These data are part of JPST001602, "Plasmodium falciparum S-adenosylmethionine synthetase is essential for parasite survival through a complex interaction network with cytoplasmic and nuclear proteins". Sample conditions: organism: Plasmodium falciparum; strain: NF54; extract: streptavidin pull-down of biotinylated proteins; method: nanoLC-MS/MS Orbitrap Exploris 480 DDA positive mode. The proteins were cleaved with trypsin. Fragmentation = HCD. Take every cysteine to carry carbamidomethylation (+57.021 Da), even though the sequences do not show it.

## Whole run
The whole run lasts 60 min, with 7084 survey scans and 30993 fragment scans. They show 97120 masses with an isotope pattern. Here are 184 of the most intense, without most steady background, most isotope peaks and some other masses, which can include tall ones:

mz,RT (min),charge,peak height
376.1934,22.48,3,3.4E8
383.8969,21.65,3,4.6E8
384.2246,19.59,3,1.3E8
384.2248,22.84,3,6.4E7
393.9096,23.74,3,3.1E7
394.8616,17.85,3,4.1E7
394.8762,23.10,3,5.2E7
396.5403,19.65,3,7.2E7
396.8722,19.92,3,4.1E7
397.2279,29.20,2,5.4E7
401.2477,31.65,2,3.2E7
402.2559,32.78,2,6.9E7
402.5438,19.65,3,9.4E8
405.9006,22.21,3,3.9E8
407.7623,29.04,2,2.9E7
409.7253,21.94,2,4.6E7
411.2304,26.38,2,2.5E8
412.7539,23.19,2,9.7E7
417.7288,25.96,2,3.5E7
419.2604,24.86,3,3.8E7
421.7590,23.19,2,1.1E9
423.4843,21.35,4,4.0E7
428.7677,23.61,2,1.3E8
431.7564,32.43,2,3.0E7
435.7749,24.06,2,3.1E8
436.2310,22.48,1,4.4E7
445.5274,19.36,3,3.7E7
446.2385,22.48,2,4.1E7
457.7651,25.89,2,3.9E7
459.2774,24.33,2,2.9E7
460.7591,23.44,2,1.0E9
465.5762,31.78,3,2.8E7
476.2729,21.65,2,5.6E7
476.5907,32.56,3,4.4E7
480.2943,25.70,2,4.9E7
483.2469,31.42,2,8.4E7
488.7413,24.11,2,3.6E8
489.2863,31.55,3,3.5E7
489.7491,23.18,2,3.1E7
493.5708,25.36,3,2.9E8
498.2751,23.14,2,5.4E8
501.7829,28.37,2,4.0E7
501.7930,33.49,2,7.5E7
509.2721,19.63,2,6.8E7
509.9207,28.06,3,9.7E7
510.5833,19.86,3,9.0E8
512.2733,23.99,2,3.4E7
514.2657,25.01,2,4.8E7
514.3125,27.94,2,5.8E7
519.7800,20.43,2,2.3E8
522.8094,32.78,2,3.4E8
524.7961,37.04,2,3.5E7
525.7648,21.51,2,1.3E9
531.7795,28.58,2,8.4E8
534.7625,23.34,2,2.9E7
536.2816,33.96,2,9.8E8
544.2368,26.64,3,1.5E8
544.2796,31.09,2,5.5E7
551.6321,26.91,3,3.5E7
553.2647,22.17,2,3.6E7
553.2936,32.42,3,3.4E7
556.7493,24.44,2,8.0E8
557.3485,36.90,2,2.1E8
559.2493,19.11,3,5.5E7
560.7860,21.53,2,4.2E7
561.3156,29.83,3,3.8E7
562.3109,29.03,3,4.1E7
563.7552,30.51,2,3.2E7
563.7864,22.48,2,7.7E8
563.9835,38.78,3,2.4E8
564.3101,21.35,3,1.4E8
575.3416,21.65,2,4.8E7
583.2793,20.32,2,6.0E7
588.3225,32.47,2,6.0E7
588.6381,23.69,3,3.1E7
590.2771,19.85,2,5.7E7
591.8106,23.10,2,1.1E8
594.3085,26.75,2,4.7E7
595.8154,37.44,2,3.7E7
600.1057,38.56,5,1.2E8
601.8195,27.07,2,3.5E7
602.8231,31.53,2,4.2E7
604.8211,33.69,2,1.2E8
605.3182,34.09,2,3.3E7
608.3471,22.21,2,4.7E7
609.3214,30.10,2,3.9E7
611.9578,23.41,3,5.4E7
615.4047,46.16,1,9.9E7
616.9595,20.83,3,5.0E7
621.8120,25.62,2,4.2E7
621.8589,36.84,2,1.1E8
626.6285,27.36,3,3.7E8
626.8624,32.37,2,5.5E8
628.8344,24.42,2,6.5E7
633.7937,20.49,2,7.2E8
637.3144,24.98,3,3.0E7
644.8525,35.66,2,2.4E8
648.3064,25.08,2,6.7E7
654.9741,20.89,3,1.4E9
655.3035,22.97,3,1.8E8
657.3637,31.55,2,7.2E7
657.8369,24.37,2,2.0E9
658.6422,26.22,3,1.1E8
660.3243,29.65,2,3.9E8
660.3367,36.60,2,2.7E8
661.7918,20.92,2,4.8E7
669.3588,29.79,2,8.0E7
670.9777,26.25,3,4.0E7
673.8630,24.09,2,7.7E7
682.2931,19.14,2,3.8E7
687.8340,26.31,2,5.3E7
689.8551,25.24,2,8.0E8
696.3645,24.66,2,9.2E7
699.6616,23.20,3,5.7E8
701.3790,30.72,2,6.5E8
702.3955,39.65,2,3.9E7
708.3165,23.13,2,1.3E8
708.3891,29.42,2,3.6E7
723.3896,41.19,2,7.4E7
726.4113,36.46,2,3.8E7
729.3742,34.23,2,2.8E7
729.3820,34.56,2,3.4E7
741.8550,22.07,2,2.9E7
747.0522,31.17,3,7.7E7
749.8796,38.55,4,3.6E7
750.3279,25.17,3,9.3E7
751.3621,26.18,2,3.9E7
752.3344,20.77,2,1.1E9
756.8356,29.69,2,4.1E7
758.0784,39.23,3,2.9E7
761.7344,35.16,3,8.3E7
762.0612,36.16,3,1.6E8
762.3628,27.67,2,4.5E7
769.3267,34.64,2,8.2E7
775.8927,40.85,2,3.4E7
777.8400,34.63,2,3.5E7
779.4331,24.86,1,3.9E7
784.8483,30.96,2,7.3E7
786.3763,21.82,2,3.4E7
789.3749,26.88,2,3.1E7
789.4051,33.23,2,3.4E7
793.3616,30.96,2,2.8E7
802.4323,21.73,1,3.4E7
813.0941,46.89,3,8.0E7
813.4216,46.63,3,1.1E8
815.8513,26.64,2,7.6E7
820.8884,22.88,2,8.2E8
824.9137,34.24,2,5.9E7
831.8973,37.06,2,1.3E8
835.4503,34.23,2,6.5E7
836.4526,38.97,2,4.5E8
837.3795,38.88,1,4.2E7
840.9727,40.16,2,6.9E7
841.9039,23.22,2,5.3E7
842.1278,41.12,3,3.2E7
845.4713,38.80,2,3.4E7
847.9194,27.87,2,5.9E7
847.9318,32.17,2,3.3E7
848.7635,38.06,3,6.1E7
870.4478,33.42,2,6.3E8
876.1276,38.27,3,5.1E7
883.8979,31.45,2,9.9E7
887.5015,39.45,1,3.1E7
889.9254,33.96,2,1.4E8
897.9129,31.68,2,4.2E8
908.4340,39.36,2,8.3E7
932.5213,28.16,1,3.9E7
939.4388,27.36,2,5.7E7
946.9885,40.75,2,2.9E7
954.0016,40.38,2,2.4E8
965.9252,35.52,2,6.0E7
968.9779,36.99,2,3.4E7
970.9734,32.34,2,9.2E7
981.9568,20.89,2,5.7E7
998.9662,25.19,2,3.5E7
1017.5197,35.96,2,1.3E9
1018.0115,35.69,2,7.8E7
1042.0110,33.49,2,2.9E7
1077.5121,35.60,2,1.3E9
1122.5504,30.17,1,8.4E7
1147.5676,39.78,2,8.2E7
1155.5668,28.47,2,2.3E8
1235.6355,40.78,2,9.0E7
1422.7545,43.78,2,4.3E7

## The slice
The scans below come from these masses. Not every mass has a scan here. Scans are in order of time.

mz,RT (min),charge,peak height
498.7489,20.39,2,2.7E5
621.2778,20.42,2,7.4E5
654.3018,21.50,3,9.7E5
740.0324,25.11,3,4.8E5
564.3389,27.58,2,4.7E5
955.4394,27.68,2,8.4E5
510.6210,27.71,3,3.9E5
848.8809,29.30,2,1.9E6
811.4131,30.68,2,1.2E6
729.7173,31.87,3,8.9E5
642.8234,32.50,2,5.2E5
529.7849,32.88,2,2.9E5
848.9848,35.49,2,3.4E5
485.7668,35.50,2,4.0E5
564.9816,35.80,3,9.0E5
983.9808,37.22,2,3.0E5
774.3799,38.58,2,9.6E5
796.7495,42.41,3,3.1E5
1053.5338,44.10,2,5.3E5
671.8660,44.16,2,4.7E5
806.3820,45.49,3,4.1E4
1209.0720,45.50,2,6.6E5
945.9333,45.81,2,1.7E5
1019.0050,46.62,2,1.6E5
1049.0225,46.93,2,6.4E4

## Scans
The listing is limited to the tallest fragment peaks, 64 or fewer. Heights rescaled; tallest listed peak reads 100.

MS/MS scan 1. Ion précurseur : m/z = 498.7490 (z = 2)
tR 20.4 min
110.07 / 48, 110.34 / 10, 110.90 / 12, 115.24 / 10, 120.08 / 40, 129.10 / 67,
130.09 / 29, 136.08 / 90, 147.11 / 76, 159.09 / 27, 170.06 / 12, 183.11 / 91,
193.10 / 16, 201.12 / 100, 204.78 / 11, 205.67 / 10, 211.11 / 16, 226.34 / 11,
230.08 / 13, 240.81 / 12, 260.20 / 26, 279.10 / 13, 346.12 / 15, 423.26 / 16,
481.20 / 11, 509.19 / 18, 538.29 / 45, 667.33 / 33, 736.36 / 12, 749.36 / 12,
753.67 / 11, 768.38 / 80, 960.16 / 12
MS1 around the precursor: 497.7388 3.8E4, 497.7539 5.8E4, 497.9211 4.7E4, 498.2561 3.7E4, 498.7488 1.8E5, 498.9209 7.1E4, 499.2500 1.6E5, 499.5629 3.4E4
Fragment assignments:
147.11	y1
260.20	y2
423.26	y3
538.29	y4
667.33	y5
768.38	y6
129.10	y1-18
130.09	y1-17
211.11	b2-18
201.12	a2
279.10	internal-DY
346.12	internal-TED
509.19	internal-TEDY
136.08	Y immonium
Best hit: EVTEDYIK
P(correct): 0.99

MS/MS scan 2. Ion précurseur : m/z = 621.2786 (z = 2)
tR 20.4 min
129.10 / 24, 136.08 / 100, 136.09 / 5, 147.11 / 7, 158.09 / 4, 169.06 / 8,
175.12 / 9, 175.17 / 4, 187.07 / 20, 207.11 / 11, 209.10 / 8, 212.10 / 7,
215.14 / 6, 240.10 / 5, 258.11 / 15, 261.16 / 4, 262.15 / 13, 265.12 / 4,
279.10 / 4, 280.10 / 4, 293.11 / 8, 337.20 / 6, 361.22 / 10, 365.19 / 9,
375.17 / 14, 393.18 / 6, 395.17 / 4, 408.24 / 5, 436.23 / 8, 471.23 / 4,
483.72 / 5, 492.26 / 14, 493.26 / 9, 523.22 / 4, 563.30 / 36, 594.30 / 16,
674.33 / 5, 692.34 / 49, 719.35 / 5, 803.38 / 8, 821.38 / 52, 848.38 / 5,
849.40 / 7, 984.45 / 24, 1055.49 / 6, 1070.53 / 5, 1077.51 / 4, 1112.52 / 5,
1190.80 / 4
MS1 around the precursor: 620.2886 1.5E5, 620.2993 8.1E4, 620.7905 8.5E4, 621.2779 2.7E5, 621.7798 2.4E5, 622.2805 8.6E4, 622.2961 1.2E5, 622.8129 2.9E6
Fragment assignments:
175.12	y1
262.15	y2
361.22	y3
492.26	y4
563.30	y5
692.34	y6
821.38	y7
984.45	y8
1055.49	y9
187.07	b2
258.11	b3
158.09	y1-17
674.33	y6-18
803.38	y7-18
483.72	y8-18^2+
169.06	b2-18
240.10	b3-18
265.12	internal-YE-28
293.11	internal-YE
136.08	Y immonium
Best hit: EGAYEEAMVSR
P(correct): 0.99

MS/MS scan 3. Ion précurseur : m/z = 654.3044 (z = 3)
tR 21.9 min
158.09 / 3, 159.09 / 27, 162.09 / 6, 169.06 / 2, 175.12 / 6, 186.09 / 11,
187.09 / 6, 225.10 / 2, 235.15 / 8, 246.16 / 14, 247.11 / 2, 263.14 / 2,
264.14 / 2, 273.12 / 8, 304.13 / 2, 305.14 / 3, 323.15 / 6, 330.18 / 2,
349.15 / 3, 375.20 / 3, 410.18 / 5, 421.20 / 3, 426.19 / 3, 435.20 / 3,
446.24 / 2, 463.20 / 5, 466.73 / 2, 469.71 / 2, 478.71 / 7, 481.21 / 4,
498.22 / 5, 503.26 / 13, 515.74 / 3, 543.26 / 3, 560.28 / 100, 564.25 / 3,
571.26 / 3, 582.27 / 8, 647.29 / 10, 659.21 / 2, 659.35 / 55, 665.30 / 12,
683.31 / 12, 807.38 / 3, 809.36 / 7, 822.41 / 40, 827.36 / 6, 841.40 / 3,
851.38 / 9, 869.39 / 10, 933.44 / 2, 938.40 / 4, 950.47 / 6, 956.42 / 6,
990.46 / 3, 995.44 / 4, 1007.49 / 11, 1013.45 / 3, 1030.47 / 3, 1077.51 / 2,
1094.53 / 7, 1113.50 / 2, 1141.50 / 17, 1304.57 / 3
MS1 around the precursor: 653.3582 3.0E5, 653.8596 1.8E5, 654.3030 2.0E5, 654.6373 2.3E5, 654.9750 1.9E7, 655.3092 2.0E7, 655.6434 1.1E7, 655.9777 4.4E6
Fragment assignments: none
Best hit: no confident match
Seems to contain ions of: NAHSATTWSGQYVGGAEAR/3 at m/z 654.98, with y1 175.12, b2 186.09, y2 246.16, b3 323.15, y3 375.20, b4 410.18, y4 446.24, b5 481.21, y5 503.26, y6 560.28, b6 582.27, y7 659.35, b7 683.31, y8 822.41, b8 869.39, y9 950.47, y10 1007.49, y11 1094.53, b11 1141.50, b12 1304.57

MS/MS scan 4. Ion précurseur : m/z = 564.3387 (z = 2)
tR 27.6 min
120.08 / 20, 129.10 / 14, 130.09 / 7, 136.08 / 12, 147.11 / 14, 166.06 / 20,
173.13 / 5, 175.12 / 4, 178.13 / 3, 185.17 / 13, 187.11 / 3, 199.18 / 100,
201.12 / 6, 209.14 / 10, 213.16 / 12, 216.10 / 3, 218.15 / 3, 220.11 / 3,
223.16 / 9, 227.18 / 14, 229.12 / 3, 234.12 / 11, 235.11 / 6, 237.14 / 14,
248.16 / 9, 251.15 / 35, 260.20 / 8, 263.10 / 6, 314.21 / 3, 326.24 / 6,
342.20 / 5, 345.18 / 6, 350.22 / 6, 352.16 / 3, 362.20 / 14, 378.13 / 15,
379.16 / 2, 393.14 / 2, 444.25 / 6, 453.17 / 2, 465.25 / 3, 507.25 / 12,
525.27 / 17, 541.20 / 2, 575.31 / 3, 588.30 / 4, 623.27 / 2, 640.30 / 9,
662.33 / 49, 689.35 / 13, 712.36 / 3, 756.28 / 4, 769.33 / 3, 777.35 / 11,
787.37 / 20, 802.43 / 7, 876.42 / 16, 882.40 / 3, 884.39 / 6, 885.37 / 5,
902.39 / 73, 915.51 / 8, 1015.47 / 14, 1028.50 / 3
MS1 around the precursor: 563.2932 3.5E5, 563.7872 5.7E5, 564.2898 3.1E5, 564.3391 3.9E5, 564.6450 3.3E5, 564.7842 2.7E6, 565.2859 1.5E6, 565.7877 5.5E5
Fragment assignments:
147.11	y1
218.15	y2
444.25	y4
588.30	y6
689.35	y7
345.18	y7^2+
802.43	y8
915.51	y9
213.16	b2
326.24	b3
129.10	y1-18
130.09	y1-17
201.12	y2-17
185.17	a2
Best hit: LVLITGSPEAK
P(correct): 0.90
Apparently also in the isolation window: LIDFDYNTK/2 at m/z 564.78, with b2 227.18, y2 248.16, b3 342.20, y3 362.20, y4 525.27, y5 640.30, y6 787.37, y7 902.39, y8 1015.47

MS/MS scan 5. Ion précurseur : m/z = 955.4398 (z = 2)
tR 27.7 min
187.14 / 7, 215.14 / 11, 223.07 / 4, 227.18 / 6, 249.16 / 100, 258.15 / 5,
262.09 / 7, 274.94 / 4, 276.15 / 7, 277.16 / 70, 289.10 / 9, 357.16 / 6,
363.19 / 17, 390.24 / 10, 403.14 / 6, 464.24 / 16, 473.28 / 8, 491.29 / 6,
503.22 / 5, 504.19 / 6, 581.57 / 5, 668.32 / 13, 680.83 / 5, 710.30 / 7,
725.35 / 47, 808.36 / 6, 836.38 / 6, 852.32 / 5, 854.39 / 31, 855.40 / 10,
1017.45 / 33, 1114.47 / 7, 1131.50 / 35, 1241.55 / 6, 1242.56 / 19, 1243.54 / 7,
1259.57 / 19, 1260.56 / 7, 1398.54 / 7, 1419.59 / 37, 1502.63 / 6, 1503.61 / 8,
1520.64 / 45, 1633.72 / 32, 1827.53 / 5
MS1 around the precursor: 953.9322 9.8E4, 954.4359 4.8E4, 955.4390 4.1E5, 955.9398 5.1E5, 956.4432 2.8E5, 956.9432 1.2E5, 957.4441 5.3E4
Fragment assignments:
276.15	y2
363.19	y3
464.24	y4
668.32	y6
725.35	y7
854.39	y8
1017.45	y9
1131.50	y10
1259.57	y11
1419.59	y12
710.30	y12^2+
1520.64	y13
1633.72	y14
277.16	b2
390.24	b3
491.29	b4
1242.56	b10
258.15	y2-18
836.38	y8-18
1114.47	y10-17
1241.55	y11-18
1502.63	y13-18
1503.61	y13-17
808.36	y14-18^2+
473.28	b4-18
249.16	a2
187.14	internal-LT-28
215.14	internal-LT
227.18	internal-IL
262.09	internal-TC
289.10	internal-CQ
403.14	internal-CQN
504.19	internal-TCQN
Best hit: YILTCQNYEGGFTSEK
P(correct): 0.99

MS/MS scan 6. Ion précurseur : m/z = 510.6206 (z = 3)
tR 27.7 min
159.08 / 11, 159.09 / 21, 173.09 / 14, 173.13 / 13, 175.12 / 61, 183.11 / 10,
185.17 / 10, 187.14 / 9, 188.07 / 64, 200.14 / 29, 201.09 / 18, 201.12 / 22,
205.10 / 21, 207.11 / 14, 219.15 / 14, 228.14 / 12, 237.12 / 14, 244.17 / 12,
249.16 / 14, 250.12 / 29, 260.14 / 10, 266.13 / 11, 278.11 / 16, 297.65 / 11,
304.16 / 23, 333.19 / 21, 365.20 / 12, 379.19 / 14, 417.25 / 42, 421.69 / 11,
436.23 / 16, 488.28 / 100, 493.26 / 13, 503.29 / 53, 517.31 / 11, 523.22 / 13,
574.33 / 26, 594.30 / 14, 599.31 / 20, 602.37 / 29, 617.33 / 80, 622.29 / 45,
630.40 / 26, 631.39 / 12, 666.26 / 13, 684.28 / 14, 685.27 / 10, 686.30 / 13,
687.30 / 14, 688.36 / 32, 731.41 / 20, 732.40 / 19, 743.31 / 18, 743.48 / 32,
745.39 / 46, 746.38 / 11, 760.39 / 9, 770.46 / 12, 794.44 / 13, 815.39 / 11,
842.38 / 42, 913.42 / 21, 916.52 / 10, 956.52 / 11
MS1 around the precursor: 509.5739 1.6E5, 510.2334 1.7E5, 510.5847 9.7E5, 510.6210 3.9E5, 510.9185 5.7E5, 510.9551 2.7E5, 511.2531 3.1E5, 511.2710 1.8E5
Fragment assignments:
175.12	y1
333.19	y3
503.29	y5
574.33	y6
760.39	y8
493.26	y11^2+
602.37	b6
770.46	b8
956.52	b10
Best hit: KFVLGGPAADAGLTGR
P(correct): 0.80

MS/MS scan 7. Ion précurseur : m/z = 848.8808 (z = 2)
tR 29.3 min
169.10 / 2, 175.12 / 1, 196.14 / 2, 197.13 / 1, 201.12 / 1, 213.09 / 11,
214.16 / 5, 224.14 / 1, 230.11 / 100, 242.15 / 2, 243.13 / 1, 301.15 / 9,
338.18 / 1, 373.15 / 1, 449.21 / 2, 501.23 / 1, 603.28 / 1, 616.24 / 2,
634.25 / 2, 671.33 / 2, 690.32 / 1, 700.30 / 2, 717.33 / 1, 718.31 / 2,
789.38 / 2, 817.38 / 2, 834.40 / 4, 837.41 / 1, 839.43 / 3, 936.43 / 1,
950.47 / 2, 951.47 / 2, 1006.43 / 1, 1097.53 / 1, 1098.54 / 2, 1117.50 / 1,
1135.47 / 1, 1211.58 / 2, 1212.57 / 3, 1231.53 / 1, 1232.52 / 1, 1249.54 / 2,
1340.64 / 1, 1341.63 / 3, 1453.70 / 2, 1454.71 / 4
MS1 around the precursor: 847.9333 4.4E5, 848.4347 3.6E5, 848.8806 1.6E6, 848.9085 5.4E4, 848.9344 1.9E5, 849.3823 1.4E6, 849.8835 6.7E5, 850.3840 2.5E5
Fragment assignments:
230.11	y2
301.15	y3
449.21	b4
834.40	b8
1249.54	b13
213.09	y2-17
603.28	b6-18
717.33	b7-18
718.31	b7-17
817.38	b8-17
1231.53	b13-18
1232.52	b13-17
169.10	internal-AP
Best hit: YGIDATNVGDEGGFAPN
P(correct): 0.90

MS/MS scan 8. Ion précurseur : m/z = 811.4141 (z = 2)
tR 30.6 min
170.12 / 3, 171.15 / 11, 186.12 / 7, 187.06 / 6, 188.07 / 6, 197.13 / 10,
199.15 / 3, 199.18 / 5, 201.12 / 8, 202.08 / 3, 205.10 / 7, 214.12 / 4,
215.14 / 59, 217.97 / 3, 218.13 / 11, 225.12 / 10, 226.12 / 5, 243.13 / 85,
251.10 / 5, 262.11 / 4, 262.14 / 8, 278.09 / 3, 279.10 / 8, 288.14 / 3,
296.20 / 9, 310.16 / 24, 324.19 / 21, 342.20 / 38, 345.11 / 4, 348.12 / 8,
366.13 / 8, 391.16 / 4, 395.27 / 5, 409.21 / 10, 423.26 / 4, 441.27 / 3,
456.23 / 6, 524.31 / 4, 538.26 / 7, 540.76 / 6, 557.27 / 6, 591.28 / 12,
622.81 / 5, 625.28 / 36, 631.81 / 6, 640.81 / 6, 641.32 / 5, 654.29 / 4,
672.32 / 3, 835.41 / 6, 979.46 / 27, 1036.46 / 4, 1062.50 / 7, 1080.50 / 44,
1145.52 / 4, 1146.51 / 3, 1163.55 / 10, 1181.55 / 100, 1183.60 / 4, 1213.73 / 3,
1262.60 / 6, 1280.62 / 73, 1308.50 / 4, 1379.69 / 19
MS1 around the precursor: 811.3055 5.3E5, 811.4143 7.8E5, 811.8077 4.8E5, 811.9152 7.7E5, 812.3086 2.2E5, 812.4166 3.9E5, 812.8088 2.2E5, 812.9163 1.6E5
Fragment assignments:
262.14	y2
409.21	y3
538.26	y4
625.28	y5
979.46	y6
1080.50	y7
540.76	y7^2+
1181.55	y8
591.28	y8^2+
1280.62	y9
640.81	y9^2+
1379.69	y10
243.13	b2
342.20	b3
441.27	b4
1062.50	y7-18
1163.55	y8-18
1262.60	y9-18
631.81	y9-18^2+
225.12	b2-18
324.19	b3-18
423.26	b4-18
524.31	b5-18
215.14	a2
171.15	internal-VV-28
199.15	internal-VV
201.12	internal-VT
557.27	internal-TTK(bio)
Best hit: ELVVTTK(bio)SEFDK
P(correct): 0.90

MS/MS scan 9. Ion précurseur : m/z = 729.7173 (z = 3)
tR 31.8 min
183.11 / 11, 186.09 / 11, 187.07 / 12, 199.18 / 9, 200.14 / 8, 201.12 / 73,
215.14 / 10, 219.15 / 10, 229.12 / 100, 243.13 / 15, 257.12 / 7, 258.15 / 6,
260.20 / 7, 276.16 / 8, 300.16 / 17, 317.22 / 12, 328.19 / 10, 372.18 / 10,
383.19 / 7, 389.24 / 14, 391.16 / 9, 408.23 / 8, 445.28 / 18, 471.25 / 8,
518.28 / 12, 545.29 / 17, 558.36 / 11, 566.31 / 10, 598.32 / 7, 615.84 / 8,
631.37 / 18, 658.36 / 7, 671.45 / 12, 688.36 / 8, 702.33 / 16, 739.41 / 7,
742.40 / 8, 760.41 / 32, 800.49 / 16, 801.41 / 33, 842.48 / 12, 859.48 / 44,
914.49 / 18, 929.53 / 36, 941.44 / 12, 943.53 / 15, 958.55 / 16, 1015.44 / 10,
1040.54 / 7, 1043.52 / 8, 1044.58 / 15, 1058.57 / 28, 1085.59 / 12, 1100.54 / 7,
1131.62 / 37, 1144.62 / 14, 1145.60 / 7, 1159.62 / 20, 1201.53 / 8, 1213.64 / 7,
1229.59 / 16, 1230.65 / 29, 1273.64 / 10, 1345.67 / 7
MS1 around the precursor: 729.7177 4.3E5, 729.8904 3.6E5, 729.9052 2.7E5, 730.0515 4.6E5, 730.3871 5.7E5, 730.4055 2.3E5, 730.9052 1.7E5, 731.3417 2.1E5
Fragment assignments:
276.16	y2
389.24	y3
518.28	y4
631.37	y5
760.41	y6
859.48	y7
958.55	y8
1144.62	y10
1273.64	y11
702.33	b6
801.41	b7
914.49	b8
1043.52	b9
1100.54	b10
1229.59	b11
258.15	y2-18
742.40	y6-18
328.19	internal-EVV
372.18	internal-EIE
471.25	internal-EVIE
Best hit: VKEESEVIEGEVVEIEIEK
P(correct): 0.98
Apparently also in the isolation window: LDATEEELIQAVK/2 at m/z 729.89, with b2 229.12, b3 300.16, y3 317.22, y4 445.28, y5 558.36, y6 671.45, y8 929.53, y9 1058.57, y10 1159.62, y11 1230.65

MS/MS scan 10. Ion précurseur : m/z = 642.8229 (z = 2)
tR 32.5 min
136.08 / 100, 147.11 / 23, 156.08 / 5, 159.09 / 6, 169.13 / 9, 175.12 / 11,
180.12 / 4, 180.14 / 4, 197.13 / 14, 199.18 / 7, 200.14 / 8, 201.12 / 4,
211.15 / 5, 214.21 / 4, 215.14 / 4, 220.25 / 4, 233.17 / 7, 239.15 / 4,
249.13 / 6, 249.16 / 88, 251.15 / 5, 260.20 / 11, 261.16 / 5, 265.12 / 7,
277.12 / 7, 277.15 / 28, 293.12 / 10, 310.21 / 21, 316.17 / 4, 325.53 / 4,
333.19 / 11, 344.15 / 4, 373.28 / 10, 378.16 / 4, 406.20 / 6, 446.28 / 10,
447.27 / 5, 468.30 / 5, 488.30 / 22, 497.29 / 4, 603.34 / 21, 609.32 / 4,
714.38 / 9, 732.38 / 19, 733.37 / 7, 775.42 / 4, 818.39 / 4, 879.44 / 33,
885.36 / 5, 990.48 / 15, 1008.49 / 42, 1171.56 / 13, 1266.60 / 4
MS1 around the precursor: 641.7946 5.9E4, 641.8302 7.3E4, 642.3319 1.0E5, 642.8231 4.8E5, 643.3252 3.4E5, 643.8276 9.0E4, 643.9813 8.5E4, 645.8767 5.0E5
Fragment assignments:
147.11	y1
260.20	y2
373.28	y3
488.30	y4
603.34	y5
732.38	y6
879.44	y7
1008.49	y8
1171.56	y9
277.15	b2
406.20	b3
714.38	y6-18
990.48	y8-18
249.16	a2
249.13	internal-EF-28
265.12	internal-YE-28
277.12	internal-EF
293.12	internal-YE
344.15	internal-N(deam)DL
136.08	Y immonium
Best hit: LYEFEN(deam)DLLK
P(correct): 0.99

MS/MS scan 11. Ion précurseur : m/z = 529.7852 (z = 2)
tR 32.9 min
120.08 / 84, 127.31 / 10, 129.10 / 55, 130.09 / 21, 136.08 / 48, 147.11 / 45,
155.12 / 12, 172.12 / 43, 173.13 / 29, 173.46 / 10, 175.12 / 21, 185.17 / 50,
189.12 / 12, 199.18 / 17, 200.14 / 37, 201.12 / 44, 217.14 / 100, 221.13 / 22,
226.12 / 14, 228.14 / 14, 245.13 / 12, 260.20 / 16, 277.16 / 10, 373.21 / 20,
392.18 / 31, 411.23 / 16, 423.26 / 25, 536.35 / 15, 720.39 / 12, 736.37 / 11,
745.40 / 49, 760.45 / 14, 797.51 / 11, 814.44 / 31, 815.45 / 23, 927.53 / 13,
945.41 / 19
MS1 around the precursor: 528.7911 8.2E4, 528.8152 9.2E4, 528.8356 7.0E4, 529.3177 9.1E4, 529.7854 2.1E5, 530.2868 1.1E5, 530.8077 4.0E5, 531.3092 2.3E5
Fragment assignments:
147.11	y1
260.20	y2
423.26	y3
536.35	y4
814.44	y6
927.53	y7
245.13	b2
129.10	y1-18
130.09	y1-17
217.14	a2
392.18	internal-LYD
136.08	Y immonium
Best hit: MLYDIYLK
P(correct): 0.99

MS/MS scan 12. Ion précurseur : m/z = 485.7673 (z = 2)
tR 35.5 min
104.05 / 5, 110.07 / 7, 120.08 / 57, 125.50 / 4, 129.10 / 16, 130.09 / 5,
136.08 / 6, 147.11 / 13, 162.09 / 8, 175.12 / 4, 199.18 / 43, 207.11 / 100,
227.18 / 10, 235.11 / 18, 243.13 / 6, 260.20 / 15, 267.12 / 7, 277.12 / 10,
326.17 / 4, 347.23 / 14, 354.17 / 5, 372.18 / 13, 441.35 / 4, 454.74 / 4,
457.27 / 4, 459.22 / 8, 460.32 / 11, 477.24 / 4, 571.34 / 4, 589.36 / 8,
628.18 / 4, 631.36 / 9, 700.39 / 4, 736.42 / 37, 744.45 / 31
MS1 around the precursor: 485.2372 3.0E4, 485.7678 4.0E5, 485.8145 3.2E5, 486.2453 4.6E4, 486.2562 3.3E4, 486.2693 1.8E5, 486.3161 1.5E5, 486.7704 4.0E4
Fragment assignments:
147.11	y1
260.20	y2
347.23	y3
460.32	y4
589.36	y5
736.42	y6
235.11	b2
129.10	y1-18
130.09	y1-17
571.34	y5-18
207.11	a2
243.13	internal-EI
277.12	internal-FE
477.24	internal-FEIS
120.08	F immonium
Best hit: SFFEISLK
P(correct): 0.99

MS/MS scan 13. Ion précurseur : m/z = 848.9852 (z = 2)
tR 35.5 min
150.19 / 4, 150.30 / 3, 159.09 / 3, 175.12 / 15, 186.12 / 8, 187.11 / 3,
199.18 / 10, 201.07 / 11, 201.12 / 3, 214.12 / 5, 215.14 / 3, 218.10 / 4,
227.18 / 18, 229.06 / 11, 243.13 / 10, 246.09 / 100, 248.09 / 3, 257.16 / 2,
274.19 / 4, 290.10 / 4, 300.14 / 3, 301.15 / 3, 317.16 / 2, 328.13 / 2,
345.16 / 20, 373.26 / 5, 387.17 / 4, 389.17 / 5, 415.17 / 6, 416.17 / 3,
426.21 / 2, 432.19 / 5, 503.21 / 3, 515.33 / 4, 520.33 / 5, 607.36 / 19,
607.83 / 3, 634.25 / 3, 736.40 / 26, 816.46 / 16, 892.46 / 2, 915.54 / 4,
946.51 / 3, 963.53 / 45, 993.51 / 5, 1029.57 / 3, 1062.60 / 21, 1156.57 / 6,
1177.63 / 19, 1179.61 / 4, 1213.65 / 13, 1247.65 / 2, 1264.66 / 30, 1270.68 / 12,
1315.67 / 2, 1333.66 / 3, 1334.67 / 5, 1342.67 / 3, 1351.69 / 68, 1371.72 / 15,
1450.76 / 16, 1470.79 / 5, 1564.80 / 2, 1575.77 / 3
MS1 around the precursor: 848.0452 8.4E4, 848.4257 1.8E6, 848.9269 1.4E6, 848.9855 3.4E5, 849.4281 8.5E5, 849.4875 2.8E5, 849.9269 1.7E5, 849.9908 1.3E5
Fragment assignments:
175.12	y1
515.33	y4
816.46	y7
915.54	y8
1029.57	y9
1213.65	y11
1270.68	y12
1371.72	y13
1470.79	y14
227.18	b2
199.18	a2
Best hit: ILVTGPSNVSVDNILR
P(correct): 0.99

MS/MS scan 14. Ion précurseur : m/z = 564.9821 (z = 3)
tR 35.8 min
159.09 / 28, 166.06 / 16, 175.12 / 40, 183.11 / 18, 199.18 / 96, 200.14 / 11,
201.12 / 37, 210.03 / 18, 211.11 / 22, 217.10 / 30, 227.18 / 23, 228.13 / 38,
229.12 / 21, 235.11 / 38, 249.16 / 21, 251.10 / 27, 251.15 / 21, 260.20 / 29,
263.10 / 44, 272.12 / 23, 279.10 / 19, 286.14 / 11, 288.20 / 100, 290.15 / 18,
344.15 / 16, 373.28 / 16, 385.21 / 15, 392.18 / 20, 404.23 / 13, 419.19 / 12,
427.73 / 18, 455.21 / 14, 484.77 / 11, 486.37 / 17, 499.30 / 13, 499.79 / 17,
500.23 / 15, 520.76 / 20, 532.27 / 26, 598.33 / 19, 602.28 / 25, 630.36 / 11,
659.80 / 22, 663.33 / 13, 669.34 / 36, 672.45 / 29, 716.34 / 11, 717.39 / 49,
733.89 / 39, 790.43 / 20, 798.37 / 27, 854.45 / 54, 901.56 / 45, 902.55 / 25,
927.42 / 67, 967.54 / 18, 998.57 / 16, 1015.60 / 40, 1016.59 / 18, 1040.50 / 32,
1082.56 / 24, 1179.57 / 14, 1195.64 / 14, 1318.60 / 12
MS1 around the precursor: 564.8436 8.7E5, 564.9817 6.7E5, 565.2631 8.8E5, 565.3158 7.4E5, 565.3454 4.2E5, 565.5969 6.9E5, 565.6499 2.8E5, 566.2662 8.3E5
Fragment assignments:
175.12	y1
288.20	y2
630.36	y6
717.39	y7
854.45	y8
427.73	y8^2+
967.54	y9
1082.56	y10
1195.64	y11
598.33	y11^2+
733.89	y14^2+
790.43	y15^2+
227.18	b2
199.18	a2
228.13	internal-GGI
272.12	internal-GDV
286.14	internal-LGD
385.21	internal-LGDV
Best hit: ILGDVLDIHSGGIDLR
P(correct): 0.99

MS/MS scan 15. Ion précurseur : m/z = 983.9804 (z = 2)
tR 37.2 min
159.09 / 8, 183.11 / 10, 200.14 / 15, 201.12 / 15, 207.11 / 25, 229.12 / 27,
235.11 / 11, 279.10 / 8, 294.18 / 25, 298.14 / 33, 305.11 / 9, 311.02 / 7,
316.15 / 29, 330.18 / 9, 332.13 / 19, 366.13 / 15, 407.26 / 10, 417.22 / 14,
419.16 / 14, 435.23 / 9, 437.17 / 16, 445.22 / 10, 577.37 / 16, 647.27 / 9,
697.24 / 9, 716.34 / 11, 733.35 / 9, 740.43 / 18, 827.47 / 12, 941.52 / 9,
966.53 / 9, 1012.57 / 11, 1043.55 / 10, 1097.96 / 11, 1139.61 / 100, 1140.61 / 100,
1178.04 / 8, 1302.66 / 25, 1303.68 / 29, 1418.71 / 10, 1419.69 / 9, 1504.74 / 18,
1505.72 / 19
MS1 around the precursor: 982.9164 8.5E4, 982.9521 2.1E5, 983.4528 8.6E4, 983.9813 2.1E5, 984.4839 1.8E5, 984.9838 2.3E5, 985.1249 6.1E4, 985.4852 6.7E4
Fragment assignments:
294.18	y2
407.26	y3
577.37	y5
740.43	y6
827.47	y7
941.52	y8
1139.61	y10
1302.66	y11
1504.74	y13
229.12	b2
316.15	b3
298.14	b3-18
445.22	b4-18
647.27	b6-18
201.12	a2
207.11	internal-SF-28
235.11	internal-SF
279.10	internal-DY
366.13	internal-SDY
437.17	internal-DSFS
1140.61	y10 13C
Best hit: IDSFSDYPTNSYGLIFK
P(correct): 0.99

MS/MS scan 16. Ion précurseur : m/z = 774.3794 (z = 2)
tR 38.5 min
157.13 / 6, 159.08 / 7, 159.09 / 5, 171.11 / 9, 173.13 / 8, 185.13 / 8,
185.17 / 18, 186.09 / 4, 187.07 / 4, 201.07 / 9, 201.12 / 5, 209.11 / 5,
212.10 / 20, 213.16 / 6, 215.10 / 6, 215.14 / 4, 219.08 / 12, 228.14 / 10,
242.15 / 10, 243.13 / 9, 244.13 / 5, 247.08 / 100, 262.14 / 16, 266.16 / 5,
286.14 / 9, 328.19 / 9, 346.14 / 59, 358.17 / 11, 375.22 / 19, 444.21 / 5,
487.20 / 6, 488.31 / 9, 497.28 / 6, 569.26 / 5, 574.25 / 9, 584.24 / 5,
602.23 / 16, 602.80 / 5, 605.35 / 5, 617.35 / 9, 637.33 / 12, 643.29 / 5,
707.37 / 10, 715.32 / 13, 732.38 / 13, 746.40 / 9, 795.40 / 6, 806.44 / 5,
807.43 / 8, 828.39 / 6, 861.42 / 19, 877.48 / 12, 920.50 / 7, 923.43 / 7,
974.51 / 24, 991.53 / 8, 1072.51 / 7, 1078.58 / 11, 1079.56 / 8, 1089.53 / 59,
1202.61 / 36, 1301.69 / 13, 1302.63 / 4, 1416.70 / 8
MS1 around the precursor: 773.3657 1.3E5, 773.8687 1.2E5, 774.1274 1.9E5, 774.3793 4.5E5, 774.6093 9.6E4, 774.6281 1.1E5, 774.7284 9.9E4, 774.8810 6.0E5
Fragment assignments:
262.14	y2
375.22	y3
488.31	y4
617.35	y5
732.38	y6
861.42	y7
974.51	y8
1089.53	y9
1202.61	y10
1301.69	y11
1416.70	y12
247.08	b2
346.14	b3
574.25	b5
244.13	y2-18
1072.51	y9-17
219.08	a2
185.17	internal-VI-28
213.16	internal-VI
215.10	internal-DV
215.14	internal-LE-28
243.13	internal-LE
328.19	internal-DVI
487.20	internal-LEDE
Best hit: MDVIDLEDEIIDK
P(correct): 0.99

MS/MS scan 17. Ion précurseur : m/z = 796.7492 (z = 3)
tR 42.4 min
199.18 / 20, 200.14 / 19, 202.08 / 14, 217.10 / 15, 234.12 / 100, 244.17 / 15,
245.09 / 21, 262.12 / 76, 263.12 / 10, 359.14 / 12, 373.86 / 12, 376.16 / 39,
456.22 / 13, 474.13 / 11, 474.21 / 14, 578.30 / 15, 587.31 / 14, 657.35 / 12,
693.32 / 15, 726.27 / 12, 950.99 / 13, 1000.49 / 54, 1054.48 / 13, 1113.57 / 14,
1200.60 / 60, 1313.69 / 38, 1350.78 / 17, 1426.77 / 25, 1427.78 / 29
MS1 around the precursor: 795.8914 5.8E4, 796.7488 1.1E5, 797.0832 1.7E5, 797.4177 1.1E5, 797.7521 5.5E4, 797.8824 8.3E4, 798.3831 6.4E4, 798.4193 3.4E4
Fragment assignments:
578.30	y5
693.32	y6
1000.49	y9
1113.57	y10
1200.60	y11
1313.69	y12
657.35	y12^2+
1426.77	y13
262.12	b2
376.16	b3
245.09	b2-17
359.14	b3-17
234.12	a2
1427.78	y13 13C
Best hit: NFNIDTGSILISIGHIDSCALK
P(correct): 0.90

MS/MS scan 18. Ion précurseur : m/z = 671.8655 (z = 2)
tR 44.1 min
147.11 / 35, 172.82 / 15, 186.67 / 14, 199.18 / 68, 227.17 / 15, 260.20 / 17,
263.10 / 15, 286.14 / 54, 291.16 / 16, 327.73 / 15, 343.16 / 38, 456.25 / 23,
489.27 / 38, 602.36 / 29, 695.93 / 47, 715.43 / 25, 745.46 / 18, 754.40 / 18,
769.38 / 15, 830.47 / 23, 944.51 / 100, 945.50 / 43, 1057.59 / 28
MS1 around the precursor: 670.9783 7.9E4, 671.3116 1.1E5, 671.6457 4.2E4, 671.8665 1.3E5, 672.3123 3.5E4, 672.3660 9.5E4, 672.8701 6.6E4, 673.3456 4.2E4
Fragment assignments:
147.11	y1
260.20	y2
489.27	y4
602.36	y5
715.43	y6
830.47	y7
944.51	y8
1057.59	y9
286.14	b3
199.18	internal-II-28
227.17	internal-II
343.16	internal-IND
Best hit: GDIINDLINDLK
P(correct): 0.99

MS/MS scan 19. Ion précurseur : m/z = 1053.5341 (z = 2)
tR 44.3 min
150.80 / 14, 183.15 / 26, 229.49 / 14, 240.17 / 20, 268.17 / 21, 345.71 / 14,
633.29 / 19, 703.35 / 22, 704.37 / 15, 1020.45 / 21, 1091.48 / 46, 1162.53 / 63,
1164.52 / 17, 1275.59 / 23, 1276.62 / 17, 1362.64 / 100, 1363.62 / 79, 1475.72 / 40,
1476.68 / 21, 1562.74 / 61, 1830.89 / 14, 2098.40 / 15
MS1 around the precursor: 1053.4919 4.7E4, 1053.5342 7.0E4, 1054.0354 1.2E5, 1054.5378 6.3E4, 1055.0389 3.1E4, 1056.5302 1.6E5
Fragment assignments:
703.35	y5
1020.45	y8
1091.48	y9
1162.53	y10
1275.59	y11
1362.64	y12
1475.72	y13
1562.74	y14
268.17	internal-LGP
Best hit: YLGPISISIAASDDFAFYR
P(correct): 0.90

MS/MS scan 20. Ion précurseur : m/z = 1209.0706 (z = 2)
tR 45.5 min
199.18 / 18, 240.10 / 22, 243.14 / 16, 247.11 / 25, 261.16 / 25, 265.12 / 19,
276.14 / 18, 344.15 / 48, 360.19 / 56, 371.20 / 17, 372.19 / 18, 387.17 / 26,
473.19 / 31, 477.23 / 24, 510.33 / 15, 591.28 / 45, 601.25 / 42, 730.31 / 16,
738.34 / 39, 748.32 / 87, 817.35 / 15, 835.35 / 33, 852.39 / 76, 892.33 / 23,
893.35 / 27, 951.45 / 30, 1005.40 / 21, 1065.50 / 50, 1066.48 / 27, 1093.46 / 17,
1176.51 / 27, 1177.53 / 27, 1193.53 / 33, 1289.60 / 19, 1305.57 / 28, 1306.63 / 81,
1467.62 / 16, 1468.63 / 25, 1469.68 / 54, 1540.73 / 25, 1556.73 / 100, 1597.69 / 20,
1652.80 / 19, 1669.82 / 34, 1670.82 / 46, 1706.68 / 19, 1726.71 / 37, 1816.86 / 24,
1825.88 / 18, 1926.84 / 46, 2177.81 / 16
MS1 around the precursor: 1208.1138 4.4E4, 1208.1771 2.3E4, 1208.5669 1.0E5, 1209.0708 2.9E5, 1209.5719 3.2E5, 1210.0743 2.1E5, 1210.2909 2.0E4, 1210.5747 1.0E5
Fragment assignments:
261.16	y2
477.23	y4
591.28	y5
738.34	y6
852.39	y7
951.45	y8
1065.50	y9
1193.53	y10
1306.63	y11
1469.68	y12
1556.73	y13
1669.82	y14
1816.86	y15
344.15	b3
473.19	b4
601.25	b5
748.32	b6
372.19	y3-18
835.35	y7-17
1176.51	y10-17
1289.60	y11-17
1652.80	y14-17
730.31	b6-18
243.14	internal-IE
276.14	internal-QF
371.20	internal-IEQ
1670.82	y14 13C
Best hit: DDIEQFISYLQNVNFNSENK
P(correct): 0.99

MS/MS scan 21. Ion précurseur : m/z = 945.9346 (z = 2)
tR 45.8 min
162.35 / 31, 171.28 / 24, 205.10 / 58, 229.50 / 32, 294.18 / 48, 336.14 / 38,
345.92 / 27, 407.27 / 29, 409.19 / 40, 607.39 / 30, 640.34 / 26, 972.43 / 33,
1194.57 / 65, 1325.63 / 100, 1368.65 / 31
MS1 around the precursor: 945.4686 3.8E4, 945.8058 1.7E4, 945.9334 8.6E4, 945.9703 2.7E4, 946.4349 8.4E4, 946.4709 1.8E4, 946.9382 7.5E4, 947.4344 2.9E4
Fragment assignments:
294.18	y2
407.27	y3
607.39	y5
1325.63	y11
205.10	b2
336.14	b3
Best hit: FGMTEMDDDIESLLFK
P(correct): 0.90

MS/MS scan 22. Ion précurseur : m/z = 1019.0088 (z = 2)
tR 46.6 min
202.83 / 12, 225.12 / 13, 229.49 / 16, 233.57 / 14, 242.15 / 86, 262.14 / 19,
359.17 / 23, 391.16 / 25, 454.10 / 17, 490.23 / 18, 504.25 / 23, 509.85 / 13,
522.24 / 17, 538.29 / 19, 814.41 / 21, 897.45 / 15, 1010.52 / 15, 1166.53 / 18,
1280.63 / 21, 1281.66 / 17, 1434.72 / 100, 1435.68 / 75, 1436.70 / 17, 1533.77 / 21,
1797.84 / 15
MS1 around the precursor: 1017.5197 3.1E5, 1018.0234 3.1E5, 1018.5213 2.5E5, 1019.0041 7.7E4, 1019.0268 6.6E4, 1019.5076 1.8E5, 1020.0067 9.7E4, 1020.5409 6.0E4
Fragment assignments:
262.14	y2
538.29	y4
814.41	y6
1434.72	y11
1533.77	y12
242.15	b2
504.25	b4
225.12	b2-17
359.17	internal-PFN
522.24	internal-PFNY
Best hit: IQFDVPFNYVEFLYDK
P(correct): 0.90

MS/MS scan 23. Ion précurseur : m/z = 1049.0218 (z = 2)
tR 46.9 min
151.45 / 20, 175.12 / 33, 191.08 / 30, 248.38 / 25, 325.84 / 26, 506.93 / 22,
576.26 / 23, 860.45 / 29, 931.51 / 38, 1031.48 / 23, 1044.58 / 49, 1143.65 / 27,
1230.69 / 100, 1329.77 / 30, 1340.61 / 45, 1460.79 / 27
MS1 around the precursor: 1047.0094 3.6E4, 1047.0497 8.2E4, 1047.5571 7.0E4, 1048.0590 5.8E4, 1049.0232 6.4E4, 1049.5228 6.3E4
Fragment assignments:
175.12	y1
860.45	y7
931.51	y8
1044.58	y9
1143.65	y10
1230.69	y11
1329.77	y12
191.08	a2
Best hit: SMGFSEEVSVIAWGLSLER
P(correct): 0.90

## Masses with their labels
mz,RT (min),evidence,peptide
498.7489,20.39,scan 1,EVTEDYIK
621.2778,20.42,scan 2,EGAYEEAMVSR
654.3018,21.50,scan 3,unlabelled
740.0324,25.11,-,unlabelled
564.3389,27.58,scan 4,LVLITGSPEAK
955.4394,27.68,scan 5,YILTCQNYEGGFTSEK
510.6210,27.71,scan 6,KFVLGGPAADAGLTGR (uncertain)
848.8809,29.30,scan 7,YGIDATNVGDEGGFAPN
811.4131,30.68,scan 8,ELVVTTK(bio)SEFDK
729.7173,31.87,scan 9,VKEESEVIEGEVVEIEIEK
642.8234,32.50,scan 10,LYEFEN(deam)DLLK
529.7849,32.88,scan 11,MLYDIYLK
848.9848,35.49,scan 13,ILVTGPSNVSVDNILR
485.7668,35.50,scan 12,SFFEISLK
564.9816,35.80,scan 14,ILGDVLDIHSGGIDLR
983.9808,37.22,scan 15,IDSFSDYPTNSYGLIFK
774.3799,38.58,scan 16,MDVIDLEDEIIDK
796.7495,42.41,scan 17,NFNIDTGSILISIGHIDSCALK
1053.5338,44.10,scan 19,YLGPISISIAASDDFAFYR
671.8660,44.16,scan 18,GDIINDLINDLK
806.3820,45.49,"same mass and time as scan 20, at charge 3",DDIEQFISYLQNVNFNSENK
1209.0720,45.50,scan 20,DDIEQFISYLQNVNFNSENK
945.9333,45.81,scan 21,FGMTEMDDDIESLLFK
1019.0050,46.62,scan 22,IQFDVPFNYVEFLYDK
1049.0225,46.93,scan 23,SMGFSEEVSVIAWGLSLER